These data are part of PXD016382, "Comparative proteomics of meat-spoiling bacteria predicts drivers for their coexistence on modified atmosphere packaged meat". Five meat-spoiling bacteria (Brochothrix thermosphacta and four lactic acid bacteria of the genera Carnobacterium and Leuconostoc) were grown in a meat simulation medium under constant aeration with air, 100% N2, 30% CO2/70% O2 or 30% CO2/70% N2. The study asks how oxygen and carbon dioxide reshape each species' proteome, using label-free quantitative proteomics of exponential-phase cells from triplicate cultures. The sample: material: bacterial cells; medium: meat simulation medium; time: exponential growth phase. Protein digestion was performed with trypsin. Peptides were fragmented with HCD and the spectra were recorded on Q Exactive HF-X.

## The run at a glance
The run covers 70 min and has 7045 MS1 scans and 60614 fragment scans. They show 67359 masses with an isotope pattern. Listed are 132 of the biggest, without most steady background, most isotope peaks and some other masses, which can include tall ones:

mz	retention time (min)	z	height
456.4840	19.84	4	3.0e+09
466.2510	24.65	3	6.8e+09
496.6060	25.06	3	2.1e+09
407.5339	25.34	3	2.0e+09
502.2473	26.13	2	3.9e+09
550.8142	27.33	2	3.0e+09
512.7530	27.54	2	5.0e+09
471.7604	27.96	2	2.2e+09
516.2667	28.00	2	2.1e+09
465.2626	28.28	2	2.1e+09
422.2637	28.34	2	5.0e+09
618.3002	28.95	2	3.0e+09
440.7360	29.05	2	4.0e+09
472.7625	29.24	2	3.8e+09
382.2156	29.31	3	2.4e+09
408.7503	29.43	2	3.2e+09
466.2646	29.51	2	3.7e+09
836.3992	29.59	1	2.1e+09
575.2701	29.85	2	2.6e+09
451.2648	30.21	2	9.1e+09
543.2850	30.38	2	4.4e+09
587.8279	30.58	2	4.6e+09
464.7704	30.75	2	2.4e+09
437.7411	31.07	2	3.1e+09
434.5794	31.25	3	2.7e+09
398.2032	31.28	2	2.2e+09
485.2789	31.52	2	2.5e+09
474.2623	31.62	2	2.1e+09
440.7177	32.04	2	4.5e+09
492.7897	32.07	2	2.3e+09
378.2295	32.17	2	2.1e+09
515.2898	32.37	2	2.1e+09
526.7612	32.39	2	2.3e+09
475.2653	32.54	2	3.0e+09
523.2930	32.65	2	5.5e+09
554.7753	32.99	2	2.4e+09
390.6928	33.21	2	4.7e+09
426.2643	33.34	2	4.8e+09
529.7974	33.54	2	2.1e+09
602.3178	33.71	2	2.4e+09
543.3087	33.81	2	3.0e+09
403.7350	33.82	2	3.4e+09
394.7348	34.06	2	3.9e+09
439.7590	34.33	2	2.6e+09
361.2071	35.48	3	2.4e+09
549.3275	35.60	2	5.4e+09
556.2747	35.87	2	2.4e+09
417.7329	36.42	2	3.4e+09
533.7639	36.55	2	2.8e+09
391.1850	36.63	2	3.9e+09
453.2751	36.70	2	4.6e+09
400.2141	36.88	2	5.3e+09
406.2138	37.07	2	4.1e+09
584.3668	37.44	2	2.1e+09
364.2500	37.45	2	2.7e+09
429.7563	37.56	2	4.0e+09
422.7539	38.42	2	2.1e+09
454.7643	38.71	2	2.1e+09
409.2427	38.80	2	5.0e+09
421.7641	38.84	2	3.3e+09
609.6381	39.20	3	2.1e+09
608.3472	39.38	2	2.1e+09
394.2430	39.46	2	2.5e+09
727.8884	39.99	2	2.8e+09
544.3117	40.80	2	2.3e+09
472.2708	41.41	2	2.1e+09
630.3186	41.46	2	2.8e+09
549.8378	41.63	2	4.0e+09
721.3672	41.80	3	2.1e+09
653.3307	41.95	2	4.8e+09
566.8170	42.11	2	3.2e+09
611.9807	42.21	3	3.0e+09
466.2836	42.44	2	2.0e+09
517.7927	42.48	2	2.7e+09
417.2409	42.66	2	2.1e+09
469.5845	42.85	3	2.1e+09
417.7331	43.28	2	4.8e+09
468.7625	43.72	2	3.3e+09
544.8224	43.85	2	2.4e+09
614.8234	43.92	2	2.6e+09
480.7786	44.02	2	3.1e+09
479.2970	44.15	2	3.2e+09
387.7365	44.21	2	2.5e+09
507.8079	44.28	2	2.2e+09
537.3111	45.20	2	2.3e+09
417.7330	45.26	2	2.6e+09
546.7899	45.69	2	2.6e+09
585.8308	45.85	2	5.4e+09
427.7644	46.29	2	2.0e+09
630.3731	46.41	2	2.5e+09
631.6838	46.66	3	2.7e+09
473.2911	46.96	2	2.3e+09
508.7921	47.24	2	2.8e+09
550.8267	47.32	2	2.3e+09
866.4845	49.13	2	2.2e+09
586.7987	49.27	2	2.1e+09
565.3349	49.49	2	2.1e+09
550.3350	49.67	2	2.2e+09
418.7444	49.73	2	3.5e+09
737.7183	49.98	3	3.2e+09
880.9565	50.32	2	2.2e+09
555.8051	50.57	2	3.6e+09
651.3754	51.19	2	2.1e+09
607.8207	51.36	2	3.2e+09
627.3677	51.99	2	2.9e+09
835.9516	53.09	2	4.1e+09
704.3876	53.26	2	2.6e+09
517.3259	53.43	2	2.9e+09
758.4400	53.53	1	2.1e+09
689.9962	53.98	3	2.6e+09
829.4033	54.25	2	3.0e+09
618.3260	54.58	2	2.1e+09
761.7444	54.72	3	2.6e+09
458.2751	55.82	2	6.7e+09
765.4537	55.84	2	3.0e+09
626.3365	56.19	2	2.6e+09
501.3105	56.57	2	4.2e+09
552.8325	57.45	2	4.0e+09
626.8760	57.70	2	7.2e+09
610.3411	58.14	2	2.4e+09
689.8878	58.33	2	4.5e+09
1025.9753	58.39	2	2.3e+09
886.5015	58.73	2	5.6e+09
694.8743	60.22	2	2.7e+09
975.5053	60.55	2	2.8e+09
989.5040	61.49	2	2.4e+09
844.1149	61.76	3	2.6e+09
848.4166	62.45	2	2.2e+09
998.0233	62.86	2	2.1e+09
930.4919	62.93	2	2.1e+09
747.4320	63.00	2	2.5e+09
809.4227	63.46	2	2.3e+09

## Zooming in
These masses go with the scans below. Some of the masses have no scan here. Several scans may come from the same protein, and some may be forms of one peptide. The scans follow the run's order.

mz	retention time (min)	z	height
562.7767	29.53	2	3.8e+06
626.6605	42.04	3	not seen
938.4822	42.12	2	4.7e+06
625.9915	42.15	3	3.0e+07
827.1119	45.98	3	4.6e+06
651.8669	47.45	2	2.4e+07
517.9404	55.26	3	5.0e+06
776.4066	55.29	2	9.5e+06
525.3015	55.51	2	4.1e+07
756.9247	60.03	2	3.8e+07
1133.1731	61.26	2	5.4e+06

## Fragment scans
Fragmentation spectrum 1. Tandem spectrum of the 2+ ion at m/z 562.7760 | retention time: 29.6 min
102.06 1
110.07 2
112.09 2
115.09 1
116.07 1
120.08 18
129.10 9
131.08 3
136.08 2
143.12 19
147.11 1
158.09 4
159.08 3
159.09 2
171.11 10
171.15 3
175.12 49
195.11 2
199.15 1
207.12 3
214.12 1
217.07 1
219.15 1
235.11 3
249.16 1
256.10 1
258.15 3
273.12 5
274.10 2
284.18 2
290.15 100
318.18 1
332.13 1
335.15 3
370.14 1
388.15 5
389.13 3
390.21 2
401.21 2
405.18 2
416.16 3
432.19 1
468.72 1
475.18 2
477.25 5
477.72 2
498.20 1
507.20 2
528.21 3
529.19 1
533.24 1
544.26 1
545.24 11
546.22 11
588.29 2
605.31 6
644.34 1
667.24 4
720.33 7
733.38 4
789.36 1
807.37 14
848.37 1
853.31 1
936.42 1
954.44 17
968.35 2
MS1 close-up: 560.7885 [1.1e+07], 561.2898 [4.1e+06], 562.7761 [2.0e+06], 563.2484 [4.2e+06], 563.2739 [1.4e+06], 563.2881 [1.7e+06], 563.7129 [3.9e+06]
Likeliest peptide: AVFSDQSTNR
Assignment confidence: 0.99
Protein: Ribose-phosphate pyrophosphokinase (C122C_1796, A0A9Q3XTV1)
Fragment assignments: 175.12 y1, 143.12 a2, 120.08 Imm-F, 954.44 y8, 807.37 y7, 171.11 b2, 720.33 y6, 605.31 y5, 477.25 y4, 158.09 y1-NH3, 235.11 internal FS, 207.12 internal FS-CO, 390.21 y3, 112.09 Imm-R-NH3, 588.29 y5-NH3, 477.72 y8^2, 468.72 y8-H2O^2, 318.18 b3, 936.42 y8-H2O, 789.36 y7-H2O

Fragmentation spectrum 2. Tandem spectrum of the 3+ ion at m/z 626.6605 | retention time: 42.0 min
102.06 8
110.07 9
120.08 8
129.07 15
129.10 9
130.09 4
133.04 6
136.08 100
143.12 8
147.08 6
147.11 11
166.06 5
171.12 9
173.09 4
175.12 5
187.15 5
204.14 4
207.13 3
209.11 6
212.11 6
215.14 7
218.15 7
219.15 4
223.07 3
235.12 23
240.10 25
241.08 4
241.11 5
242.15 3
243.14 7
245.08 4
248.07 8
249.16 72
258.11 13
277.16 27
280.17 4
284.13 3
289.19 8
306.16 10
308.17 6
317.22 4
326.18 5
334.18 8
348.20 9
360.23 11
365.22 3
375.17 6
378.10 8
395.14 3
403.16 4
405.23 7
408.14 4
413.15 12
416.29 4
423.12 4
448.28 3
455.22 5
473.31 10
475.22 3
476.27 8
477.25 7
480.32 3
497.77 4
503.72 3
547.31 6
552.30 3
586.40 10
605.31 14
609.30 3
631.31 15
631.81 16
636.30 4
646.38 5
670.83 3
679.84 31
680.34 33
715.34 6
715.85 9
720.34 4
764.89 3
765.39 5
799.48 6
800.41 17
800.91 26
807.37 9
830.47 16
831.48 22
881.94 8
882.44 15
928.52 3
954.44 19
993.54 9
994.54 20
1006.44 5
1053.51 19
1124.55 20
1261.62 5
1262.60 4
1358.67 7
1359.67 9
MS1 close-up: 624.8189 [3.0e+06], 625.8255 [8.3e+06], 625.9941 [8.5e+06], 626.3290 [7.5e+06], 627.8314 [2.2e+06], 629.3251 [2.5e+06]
Likeliest peptide: IYAVAPHAVFSDQSTNR picked at isotope +2
Assignment confidence: 0.99
Protein: Ribose-phosphate pyrophosphokinase (C122C_1796, A0A9Q3XTV1)
Fragment assignments: 136.08 Imm-Y, 249.16 a2, 680.34 y12^2 isotope, 679.84 y12^2, 277.16 b2, 800.91 y15^2 isotope, 1124.55 y10, 1053.51 y9, 954.44 y8, 800.41 y15^2, 631.81 y11^2 isotope, 882.44 y16^2 isotope, 631.31 y11^2, 605.31 y5, 306.16 internal APH, 110.07 Imm-H, 807.37 y7, 348.20 b3, 1359.67 y12 isotope, 120.08 Imm-F, 881.94 y16^2, 334.18 internal YAV, 477.25 y4, 405.23 internal VAPH, 1358.67 y12, 1261.62 y11, 175.12 y1, 765.39 y14^2 isotope, 720.34 y6, 242.15 internal AVA, 764.89 y14^2, 670.83 y12-H2O^2, 552.30 internal PHAVF

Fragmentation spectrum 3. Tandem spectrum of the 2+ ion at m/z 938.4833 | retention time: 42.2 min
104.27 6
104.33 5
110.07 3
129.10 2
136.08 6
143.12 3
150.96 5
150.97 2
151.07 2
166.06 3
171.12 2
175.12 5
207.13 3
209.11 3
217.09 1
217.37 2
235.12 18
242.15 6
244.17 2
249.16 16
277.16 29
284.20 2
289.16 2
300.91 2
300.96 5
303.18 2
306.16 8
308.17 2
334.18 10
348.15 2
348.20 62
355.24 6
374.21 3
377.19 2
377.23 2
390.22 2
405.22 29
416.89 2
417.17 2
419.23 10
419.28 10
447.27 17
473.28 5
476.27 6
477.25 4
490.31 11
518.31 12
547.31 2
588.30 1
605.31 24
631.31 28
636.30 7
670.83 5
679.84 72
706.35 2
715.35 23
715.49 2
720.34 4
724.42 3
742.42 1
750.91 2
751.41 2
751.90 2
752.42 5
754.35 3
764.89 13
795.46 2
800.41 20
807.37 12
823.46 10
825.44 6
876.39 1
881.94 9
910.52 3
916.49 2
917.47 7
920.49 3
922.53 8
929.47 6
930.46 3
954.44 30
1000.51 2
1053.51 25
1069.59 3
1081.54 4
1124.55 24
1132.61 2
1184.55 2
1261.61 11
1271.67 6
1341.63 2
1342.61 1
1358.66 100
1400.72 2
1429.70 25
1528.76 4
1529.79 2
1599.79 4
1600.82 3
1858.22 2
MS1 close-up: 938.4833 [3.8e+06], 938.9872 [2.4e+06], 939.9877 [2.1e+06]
Compared with scan 1, the neutral mass is about 751.41 Da heavier. Shared peaks include that scan's y1, y3, y4, y5, y6, y7 and y8. Moved by the same mass: that scan's b2 to 922.53 (b9 here), b3 to 1069.59 (b10 here).
Likeliest peptide: IYAVAPHAVFSDQSTNR
Assignment confidence: 0.99
Protein: Ribose-phosphate pyrophosphokinase (C122C_1796, A0A9Q3XTV1)
Fragment assignments: 1358.66 y12, 679.84 y12^2, 348.20 b3, 954.44 y8, 405.22 internal YAVA, 277.16 b2, 631.31 y11^2, 1429.70 y13, 1053.51 y9, 605.31 y5, 1124.55 y10, 715.35 y13^2, 800.41 y15^2, 235.12 internal PH, 447.27 b4, 249.16 a2, 764.89 y14^2, 518.31 b5, 807.37 y7, 1261.61 y11, 490.31 a5, 823.46 b8, 334.18 internal YAV, 881.94 y16^2, 306.16 internal APH, 922.53 b9, 1271.67 b12, 242.15 internal AVA, 136.08 Imm-Y, 929.47 prec-H2O^2, 752.42 b7, 670.83 y12-H2O^2, 175.12 y1, 477.25 y4, 1528.76 y14, 720.34 y6, 1599.79 y15, 110.07 Imm-H, 207.13 internal PH-CO, 143.12 internal AV-CO, 1069.59 b10, 724.42 a7, 209.11 internal HA, 706.35 y13-H2O^2, 171.12 internal AV, 390.22 y3, 289.16 y2, 795.46 a8, 308.17 internal HAV, 1341.63 y12-NH3

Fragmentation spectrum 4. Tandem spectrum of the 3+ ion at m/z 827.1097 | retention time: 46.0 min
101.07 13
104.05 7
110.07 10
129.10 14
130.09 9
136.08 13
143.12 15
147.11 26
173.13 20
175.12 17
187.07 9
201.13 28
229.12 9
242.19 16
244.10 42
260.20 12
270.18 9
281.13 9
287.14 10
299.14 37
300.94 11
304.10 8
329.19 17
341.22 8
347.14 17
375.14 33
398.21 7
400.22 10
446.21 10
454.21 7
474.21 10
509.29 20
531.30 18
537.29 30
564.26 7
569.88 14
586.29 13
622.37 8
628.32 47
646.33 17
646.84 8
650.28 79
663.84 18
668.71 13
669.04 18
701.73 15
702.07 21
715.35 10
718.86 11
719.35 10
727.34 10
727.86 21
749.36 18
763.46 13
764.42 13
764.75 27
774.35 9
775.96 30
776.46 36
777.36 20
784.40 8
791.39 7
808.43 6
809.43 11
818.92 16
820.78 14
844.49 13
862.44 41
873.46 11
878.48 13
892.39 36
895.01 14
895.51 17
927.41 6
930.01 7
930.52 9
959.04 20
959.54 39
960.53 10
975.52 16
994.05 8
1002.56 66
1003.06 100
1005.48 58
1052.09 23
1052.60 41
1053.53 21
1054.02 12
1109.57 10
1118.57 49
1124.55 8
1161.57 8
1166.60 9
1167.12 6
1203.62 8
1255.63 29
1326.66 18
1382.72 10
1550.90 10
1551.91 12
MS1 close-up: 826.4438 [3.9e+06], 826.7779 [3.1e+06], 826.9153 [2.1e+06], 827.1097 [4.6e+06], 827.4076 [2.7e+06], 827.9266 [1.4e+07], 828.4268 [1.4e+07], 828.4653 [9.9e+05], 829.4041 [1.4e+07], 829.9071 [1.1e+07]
Likeliest peptide: unidentified

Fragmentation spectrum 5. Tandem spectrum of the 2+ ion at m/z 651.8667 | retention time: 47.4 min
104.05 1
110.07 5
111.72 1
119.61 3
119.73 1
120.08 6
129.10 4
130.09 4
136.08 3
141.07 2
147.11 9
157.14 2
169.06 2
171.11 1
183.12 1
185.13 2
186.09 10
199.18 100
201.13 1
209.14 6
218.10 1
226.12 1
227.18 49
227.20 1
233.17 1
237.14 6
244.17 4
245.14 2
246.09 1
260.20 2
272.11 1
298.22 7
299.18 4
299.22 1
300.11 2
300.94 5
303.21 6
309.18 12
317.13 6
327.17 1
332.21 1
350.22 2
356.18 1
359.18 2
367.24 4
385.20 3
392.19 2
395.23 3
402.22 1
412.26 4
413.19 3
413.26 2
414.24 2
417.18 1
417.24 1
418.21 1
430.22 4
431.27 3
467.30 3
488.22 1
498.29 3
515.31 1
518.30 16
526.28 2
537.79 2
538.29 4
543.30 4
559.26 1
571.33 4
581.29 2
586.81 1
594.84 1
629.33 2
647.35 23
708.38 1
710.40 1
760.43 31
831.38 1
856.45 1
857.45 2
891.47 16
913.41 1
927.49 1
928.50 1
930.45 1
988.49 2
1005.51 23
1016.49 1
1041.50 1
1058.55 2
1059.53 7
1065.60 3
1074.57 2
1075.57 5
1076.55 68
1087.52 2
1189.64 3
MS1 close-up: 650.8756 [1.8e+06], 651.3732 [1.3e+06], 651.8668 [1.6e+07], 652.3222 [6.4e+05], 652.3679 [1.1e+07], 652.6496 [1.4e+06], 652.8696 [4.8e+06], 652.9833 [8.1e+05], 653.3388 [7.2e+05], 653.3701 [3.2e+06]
Likeliest peptide: LIANMLESQGVK
Assignment confidence: 0.99
Protein: Ribose-phosphate pyrophosphokinase (C122C_1796, A0A9Q3XTV1)
Fragment assignments: 199.18 a2, 1076.55 y10, 227.18 b2, 760.43 y7, 647.35 y6, 1005.51 y9, 891.47 y8, 518.30 y5, 186.09 internal AN, 147.11 y1, 1059.53 y10-NH3, 298.22 b3, 317.13 internal ANM, 303.21 y3, 129.10 y1-H2O, 543.30 b5, 430.22 internal IANM, 412.26 b4, 299.18 internal IAN, 130.09 y1-NH3, 431.27 y4, 1189.64 y11, 395.23 b4-NH3, 185.13 internal IA, 526.28 b5-NH3, 629.33 y6-H2O, 988.49 y9-NH3, 359.18 internal NML, 157.14 internal IA-CO, 245.14 internal ML, 1058.55 y10-H2O, 414.24 y4-NH3, 218.10 internal NM-CO, 104.05 Imm-M, 488.22 internal NMLE, 515.31 a5, 586.81 y11-NH3^2, 246.09 internal NM

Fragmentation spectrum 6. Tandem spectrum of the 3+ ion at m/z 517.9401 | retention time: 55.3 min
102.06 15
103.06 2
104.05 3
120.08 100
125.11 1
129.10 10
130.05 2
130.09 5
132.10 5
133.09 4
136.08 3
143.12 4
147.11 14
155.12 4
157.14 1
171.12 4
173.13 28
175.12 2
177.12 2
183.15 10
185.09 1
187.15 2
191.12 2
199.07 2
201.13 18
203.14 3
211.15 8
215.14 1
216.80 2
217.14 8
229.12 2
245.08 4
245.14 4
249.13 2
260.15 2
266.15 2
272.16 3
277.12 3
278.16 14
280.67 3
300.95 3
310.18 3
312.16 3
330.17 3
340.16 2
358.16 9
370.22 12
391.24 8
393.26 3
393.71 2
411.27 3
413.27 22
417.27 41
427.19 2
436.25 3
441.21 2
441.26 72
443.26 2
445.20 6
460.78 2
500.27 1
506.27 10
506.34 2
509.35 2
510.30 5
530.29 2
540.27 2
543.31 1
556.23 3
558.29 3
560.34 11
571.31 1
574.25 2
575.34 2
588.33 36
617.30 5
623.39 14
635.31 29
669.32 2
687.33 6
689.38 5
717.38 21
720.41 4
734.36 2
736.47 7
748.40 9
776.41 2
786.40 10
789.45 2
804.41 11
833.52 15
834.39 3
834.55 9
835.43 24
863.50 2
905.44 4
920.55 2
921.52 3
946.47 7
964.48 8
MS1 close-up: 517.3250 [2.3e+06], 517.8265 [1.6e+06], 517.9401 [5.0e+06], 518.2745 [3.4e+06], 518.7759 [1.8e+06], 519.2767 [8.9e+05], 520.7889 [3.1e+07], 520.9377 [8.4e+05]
Likeliest peptide: RVNAFESIEDIMK
Assignment confidence: 0.99
Protein: Ribose-phosphate pyrophosphokinase (C122C_1796, A0A9Q3XTV1)
Fragment assignments: 120.08 Imm-F, 441.26 b4, 588.33 b5, 635.31 y5, 835.43 y7, 413.27 a4, 717.38 b6, 102.06 Imm-E, 147.11 y1, 278.16 y2, 370.22 b3, 560.34 a5, 804.41 b7, 786.40 b7-H2O, 506.27 y4, 129.10 y1-H2O, 358.16 internal IED, 748.40 y6, 964.48 y8, 217.14 internal IM-CO, 391.24 y3, 946.47 y8-H2O, 445.20 internal SIED, 689.38 a6, 130.09 y1-NH3, 617.30 y5-H2O, 245.08 internal ED, 245.14 internal IM, 104.05 Imm-M, 330.17 internal ESI, 277.12 internal FE, 312.16 internal ESI-H2O, 776.41 a7, 229.12 internal DI, 249.13 internal FE-CO, 393.71 b7-H2O^2, 260.15 y2-H2O, 340.16 internal IED-H2O, 571.31 b5-NH3
Probably co-isolated: LSPLLSIYK (2+), giving 201.13 b2, 310.18 y2, 411.27 b4, 510.30 y4, 623.39 y5, 736.47 y6, 833.52 y7, 920.55 y8

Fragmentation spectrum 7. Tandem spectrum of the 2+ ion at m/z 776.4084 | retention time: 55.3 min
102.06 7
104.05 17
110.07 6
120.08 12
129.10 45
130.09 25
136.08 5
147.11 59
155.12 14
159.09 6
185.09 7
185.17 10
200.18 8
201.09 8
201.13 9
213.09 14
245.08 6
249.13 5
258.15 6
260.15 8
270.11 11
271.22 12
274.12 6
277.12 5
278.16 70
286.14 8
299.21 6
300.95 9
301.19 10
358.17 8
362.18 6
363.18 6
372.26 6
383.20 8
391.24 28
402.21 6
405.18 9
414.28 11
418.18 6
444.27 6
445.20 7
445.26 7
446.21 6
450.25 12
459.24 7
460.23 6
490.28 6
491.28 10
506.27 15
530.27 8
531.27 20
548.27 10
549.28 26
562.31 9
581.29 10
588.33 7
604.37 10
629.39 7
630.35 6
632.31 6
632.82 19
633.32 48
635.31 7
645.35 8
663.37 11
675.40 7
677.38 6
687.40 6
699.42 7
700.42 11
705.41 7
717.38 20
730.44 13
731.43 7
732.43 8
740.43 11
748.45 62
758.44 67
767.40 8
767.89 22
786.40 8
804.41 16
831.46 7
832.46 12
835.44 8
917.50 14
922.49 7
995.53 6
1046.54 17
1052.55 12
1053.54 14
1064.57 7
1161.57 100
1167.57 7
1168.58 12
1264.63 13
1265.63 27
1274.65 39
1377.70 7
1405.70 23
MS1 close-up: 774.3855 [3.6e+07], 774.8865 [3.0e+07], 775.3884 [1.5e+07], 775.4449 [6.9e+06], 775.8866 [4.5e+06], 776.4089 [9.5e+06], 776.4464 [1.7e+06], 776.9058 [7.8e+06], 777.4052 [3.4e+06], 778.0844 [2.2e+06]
The same neutral mass as scan 6, in a different charge state and at about the same time. Shared peaks include scan 6's b6, b7, y1, y2, y3, y4, y5 and y7.
Likeliest peptide: RVNAFESIEDIMK
Assignment confidence: 0.99
Protein: Ribose-phosphate pyrophosphokinase (C122C_1796, A0A9Q3XTV1)
Fragment assignments: 1161.57 b10, 278.16 y2, 147.11 y1, 129.10 y1-H2O, 1274.65 b11, 391.24 y3, 130.09 y1-NH3, 1405.70 b12, 767.89 prec-NH3^2, 717.38 b6, 1046.54 b9, 104.05 Imm-M, 804.41 b7, 506.27 y4, 917.50 b8, 120.08 Imm-F, 450.25 b8-H2O^2, 581.29 b10^2, 358.17 internal IED, 786.40 b7-H2O, 767.40 prec-H2O^2, 835.44 y7, 260.15 y2-H2O, 445.20 internal SIED, 635.31 y5, 588.33 b5, 1377.70 y12-H2O, 102.06 Imm-E

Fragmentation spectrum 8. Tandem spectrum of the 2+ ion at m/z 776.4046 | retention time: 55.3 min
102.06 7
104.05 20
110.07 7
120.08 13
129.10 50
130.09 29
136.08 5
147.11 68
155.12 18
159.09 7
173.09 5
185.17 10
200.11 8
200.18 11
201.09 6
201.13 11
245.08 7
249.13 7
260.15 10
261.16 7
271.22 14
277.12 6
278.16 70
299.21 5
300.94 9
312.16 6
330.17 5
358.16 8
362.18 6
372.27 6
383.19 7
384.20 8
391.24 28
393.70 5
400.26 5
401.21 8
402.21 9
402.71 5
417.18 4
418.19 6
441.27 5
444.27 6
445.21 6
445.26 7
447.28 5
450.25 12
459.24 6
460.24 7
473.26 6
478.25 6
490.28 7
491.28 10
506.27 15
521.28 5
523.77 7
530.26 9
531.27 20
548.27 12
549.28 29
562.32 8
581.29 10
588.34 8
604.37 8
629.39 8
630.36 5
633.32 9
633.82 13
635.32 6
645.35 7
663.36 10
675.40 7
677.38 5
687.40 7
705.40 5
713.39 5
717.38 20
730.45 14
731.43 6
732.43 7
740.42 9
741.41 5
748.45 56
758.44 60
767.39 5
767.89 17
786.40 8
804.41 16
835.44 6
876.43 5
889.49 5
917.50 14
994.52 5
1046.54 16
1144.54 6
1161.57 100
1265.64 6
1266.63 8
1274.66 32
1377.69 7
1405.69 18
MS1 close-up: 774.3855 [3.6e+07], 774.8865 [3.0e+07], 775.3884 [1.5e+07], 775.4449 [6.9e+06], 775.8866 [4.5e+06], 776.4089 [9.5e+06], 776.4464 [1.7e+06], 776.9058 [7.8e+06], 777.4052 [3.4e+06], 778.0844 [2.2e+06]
The same neutral mass as scan 6, in a different charge state and at about the same time. Recurring here: that scan's b5, b6, b7, y1, y2, y3, y4 and y5.
Likeliest peptide: RVNAFESIEDIMK
Assignment confidence: 0.99
Protein: Ribose-phosphate pyrophosphokinase (C122C_1796, A0A9Q3XTV1)
Fragment assignments: 1161.57 b10, 278.16 y2, 147.11 y1, 129.10 y1-H2O, 1274.66 b11, 130.09 y1-NH3, 391.24 y3, 717.38 b6, 104.05 Imm-M, 1405.69 b12, 767.89 prec-NH3^2, 804.41 b7, 1046.54 b9, 506.27 y4, 917.50 b8, 120.08 Imm-F, 450.25 b8-H2O^2, 201.13 internal SI, 260.15 y2-H2O, 581.29 b10^2, 588.34 b5, 358.16 internal IED, 786.40 b7-H2O, 102.06 Imm-E, 523.77 b9^2, 249.13 internal FE-CO, 1377.69 y12-H2O, 245.08 internal ED, 312.16 internal ESI-H2O, 1144.54 b10-NH3, 277.12 internal FE, 635.32 y5, 441.27 b4, 330.17 internal ESI, 767.39 prec-H2O^2, 393.70 b7-H2O^2, 402.71 b7^2

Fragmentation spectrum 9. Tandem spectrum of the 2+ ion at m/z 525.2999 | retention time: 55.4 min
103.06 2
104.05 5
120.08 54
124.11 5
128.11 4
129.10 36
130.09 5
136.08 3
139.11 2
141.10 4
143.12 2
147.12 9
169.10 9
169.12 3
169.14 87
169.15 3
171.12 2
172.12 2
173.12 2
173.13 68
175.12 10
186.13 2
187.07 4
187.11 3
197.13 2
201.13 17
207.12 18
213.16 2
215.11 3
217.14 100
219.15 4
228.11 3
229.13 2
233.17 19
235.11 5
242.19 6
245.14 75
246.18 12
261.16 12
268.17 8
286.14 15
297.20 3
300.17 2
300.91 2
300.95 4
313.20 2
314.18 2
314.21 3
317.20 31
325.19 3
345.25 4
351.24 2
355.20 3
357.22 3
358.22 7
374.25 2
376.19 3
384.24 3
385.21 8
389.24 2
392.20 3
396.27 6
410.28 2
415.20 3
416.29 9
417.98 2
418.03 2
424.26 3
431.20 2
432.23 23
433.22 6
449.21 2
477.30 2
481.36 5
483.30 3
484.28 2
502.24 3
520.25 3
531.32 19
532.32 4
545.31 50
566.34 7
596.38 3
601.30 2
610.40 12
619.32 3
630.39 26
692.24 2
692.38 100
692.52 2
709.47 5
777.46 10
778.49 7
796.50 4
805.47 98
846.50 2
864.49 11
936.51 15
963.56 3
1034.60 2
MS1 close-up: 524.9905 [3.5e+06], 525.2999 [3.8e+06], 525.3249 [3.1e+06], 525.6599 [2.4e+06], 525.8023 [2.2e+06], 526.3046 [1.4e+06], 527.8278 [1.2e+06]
Likeliest peptide: LMIFIDAAR
Assignment confidence: 0.99
Protein: Ribose-phosphate pyrophosphokinase (C122C_1796, A0A9Q3XTV1)
Fragment assignments: 692.38 y6, 217.14 a2, 805.47 y7, 245.14 b2, 120.08 Imm-F, 545.31 y5, 317.20 y3, 432.23 y4, 233.17 internal IF-CO, 936.51 y8, 261.16 internal IF, 175.12 y1, 358.22 b3, 104.05 Imm-M, 187.07 internal DA, 415.20 y4-NH3, 392.20 internal MIF, 376.19 internal FID, 374.25 internal IFI, 229.13 y2-NH3, 300.17 y3-NH3

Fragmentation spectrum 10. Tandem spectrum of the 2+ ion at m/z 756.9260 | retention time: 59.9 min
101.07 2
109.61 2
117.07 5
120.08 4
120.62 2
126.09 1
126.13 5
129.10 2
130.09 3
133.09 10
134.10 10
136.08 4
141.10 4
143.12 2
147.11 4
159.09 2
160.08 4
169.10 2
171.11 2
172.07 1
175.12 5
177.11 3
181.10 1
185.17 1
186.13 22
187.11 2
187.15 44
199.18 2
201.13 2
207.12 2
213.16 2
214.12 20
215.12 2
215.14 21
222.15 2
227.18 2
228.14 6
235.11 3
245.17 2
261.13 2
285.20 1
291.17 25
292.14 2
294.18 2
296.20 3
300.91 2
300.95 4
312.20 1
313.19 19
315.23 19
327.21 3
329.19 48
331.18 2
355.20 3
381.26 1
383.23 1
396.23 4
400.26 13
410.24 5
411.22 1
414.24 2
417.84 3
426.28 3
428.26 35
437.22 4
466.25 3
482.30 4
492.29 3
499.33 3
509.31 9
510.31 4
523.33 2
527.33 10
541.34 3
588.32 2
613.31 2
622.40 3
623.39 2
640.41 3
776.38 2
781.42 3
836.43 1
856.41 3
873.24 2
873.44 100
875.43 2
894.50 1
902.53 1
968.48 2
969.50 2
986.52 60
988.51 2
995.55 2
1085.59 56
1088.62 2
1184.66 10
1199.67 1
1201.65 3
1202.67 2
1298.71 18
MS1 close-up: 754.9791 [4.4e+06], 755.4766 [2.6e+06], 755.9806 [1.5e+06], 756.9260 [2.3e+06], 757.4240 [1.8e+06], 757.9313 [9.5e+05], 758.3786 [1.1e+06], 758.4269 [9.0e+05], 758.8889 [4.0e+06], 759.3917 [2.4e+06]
Likeliest peptide: TINVVLPYFGYAR
Assignment confidence: 0.99
Protein: Ribose-phosphate pyrophosphokinase (C122C_1796, A0A9Q3XTV1)
Fragment assignments: 873.44 y7, 986.52 y8, 1085.59 y9, 329.19 b3, 187.15 a2, 428.26 b4, 186.13 internal NV-CO, 215.14 b2, 214.12 internal NV, 313.19 internal NVV, 1298.71 y11, 400.26 a4, 527.33 b5, 1184.66 y10, 509.31 b5-H2O, 228.14 internal IN, 175.12 y1, 410.24 b4-H2O, 437.22 y7^2, 136.08 Imm-Y, 120.08 Imm-F, 622.40 b6-H2O, 856.41 y7-NH3, 426.28 internal INVV, 327.21 internal INV, 640.41 b6, 235.11 internal YA, 499.33 a5, 466.25 y4, 776.38 y6, 623.39 b6-NH3, 207.12 internal YA-CO, 969.50 y8-NH3, 213.16 internal VL, 261.13 internal PY, 185.17 internal VL-CO

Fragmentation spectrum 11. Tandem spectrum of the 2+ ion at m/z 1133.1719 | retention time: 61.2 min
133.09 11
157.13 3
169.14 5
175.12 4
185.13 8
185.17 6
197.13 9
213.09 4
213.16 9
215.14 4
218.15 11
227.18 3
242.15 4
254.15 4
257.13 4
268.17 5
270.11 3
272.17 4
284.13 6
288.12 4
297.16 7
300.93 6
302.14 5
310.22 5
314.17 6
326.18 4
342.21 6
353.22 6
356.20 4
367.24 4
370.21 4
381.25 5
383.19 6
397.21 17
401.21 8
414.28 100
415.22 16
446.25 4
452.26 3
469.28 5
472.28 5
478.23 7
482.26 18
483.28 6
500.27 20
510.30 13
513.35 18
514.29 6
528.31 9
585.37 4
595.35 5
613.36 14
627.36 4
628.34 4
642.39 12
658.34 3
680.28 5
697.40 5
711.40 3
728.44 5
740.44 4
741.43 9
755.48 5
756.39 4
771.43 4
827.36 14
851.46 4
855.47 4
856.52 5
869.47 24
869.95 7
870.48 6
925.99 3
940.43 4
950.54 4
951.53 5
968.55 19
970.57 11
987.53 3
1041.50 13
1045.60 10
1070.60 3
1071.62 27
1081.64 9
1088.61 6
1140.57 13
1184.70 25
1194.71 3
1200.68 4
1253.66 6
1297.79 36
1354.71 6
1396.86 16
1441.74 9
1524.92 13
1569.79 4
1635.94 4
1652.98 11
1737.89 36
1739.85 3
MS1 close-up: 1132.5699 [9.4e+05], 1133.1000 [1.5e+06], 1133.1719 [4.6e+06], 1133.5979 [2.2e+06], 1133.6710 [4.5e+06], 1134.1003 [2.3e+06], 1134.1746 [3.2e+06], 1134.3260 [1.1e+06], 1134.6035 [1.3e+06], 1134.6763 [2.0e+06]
Likeliest peptide: LVESAIQQVIITNTIEVPVAK
Assignment confidence: 0.99
Protein: Ribose-phosphate pyrophosphokinase (C122C_1796, A0A9Q3XTV1)
Fragment assignments: 414.28 y4, 1297.79 y12, 1071.62 y10, 1184.70 y11, 968.55 b9, 513.35 y5, 1396.86 y13, 613.36 b6, 1524.92 y14, 642.39 y6, 218.15 y2, 1652.98 y15, 970.57 y9, 213.16 b2, 741.43 b7, 1081.64 b10, 197.13 internal VP, 401.21 internal ESAI, 342.21 b3, 185.17 a2, 469.28 internal IQQV, 856.52 y8, 595.35 b6-H2O, 951.53 b9-NH3, 268.17 internal PVA, 169.14 internal VP-CO, 1635.94 y15-NH3, 257.13 internal QQ, 370.21 internal IQQ, 950.54 b9-H2O, 215.14 internal IT, 326.18 internal EVP, 288.12 internal ESA, 585.37 a6, 272.17 internal SAI, 356.20 internal QQV, 242.15 internal IQ, 367.24 internal VPVA, 254.15 internal SAI-H2O, 270.11 internal ESA-H2O, 227.18 internal II, 1194.71 b11
Probably co-isolated: LAETLPAQSTIVTIFSDSSER (2+), giving 175.12 y1, 185.13 b2, 314.17 b3, 415.22 b4, 478.23 y4, 528.31 b5, 827.36 y7, 1041.50 y9, 1140.57 y10, 1354.71 y12, 1441.74 y13, 1569.79 y14, 1737.89 y16

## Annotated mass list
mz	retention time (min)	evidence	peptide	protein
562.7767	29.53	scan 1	AVFSDQSTNR	Ribose-phosphate pyrophosphokinase (A0A9Q3XTV1)
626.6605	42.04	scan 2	IYAVAPHAVFSDQSTNR picked at isotope +2	Ribose-phosphate pyrophosphokinase (A0A9Q3XTV1)
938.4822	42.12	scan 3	IYAVAPHAVFSDQSTNR	Ribose-phosphate pyrophosphokinase (A0A9Q3XTV1)
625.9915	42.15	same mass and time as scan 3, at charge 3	IYAVAPHAVFSDQSTNR	Ribose-phosphate pyrophosphokinase (A0A9Q3XTV1)
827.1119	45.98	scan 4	unknown	-
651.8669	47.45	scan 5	LIANMLESQGVK	Ribose-phosphate pyrophosphokinase (A0A9Q3XTV1)
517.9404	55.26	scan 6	RVNAFESIEDIMK	Ribose-phosphate pyrophosphokinase (A0A9Q3XTV1)
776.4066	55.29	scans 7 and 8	RVNAFESIEDIMK	Ribose-phosphate pyrophosphokinase (A0A9Q3XTV1)
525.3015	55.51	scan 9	LMIFIDAAR	Ribose-phosphate pyrophosphokinase (A0A9Q3XTV1)
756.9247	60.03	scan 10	TINVVLPYFGYAR	Ribose-phosphate pyrophosphokinase (A0A9Q3XTV1)
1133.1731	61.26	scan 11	LVESAIQQVIITNTIEVPVAK	Ribose-phosphate pyrophosphokinase (A0A9Q3XTV1)

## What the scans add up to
- Scans 1, 2, 3, 5, 6, 7, 8, 9, 10 and 11: 7 peptides of Ribose-phosphate pyrophosphokinase (C122C_1796, A0A9Q3XTV1). These scans cover residues 72-80, 86-98, 113-124, 246-283 and 303-315 of its 324 residues.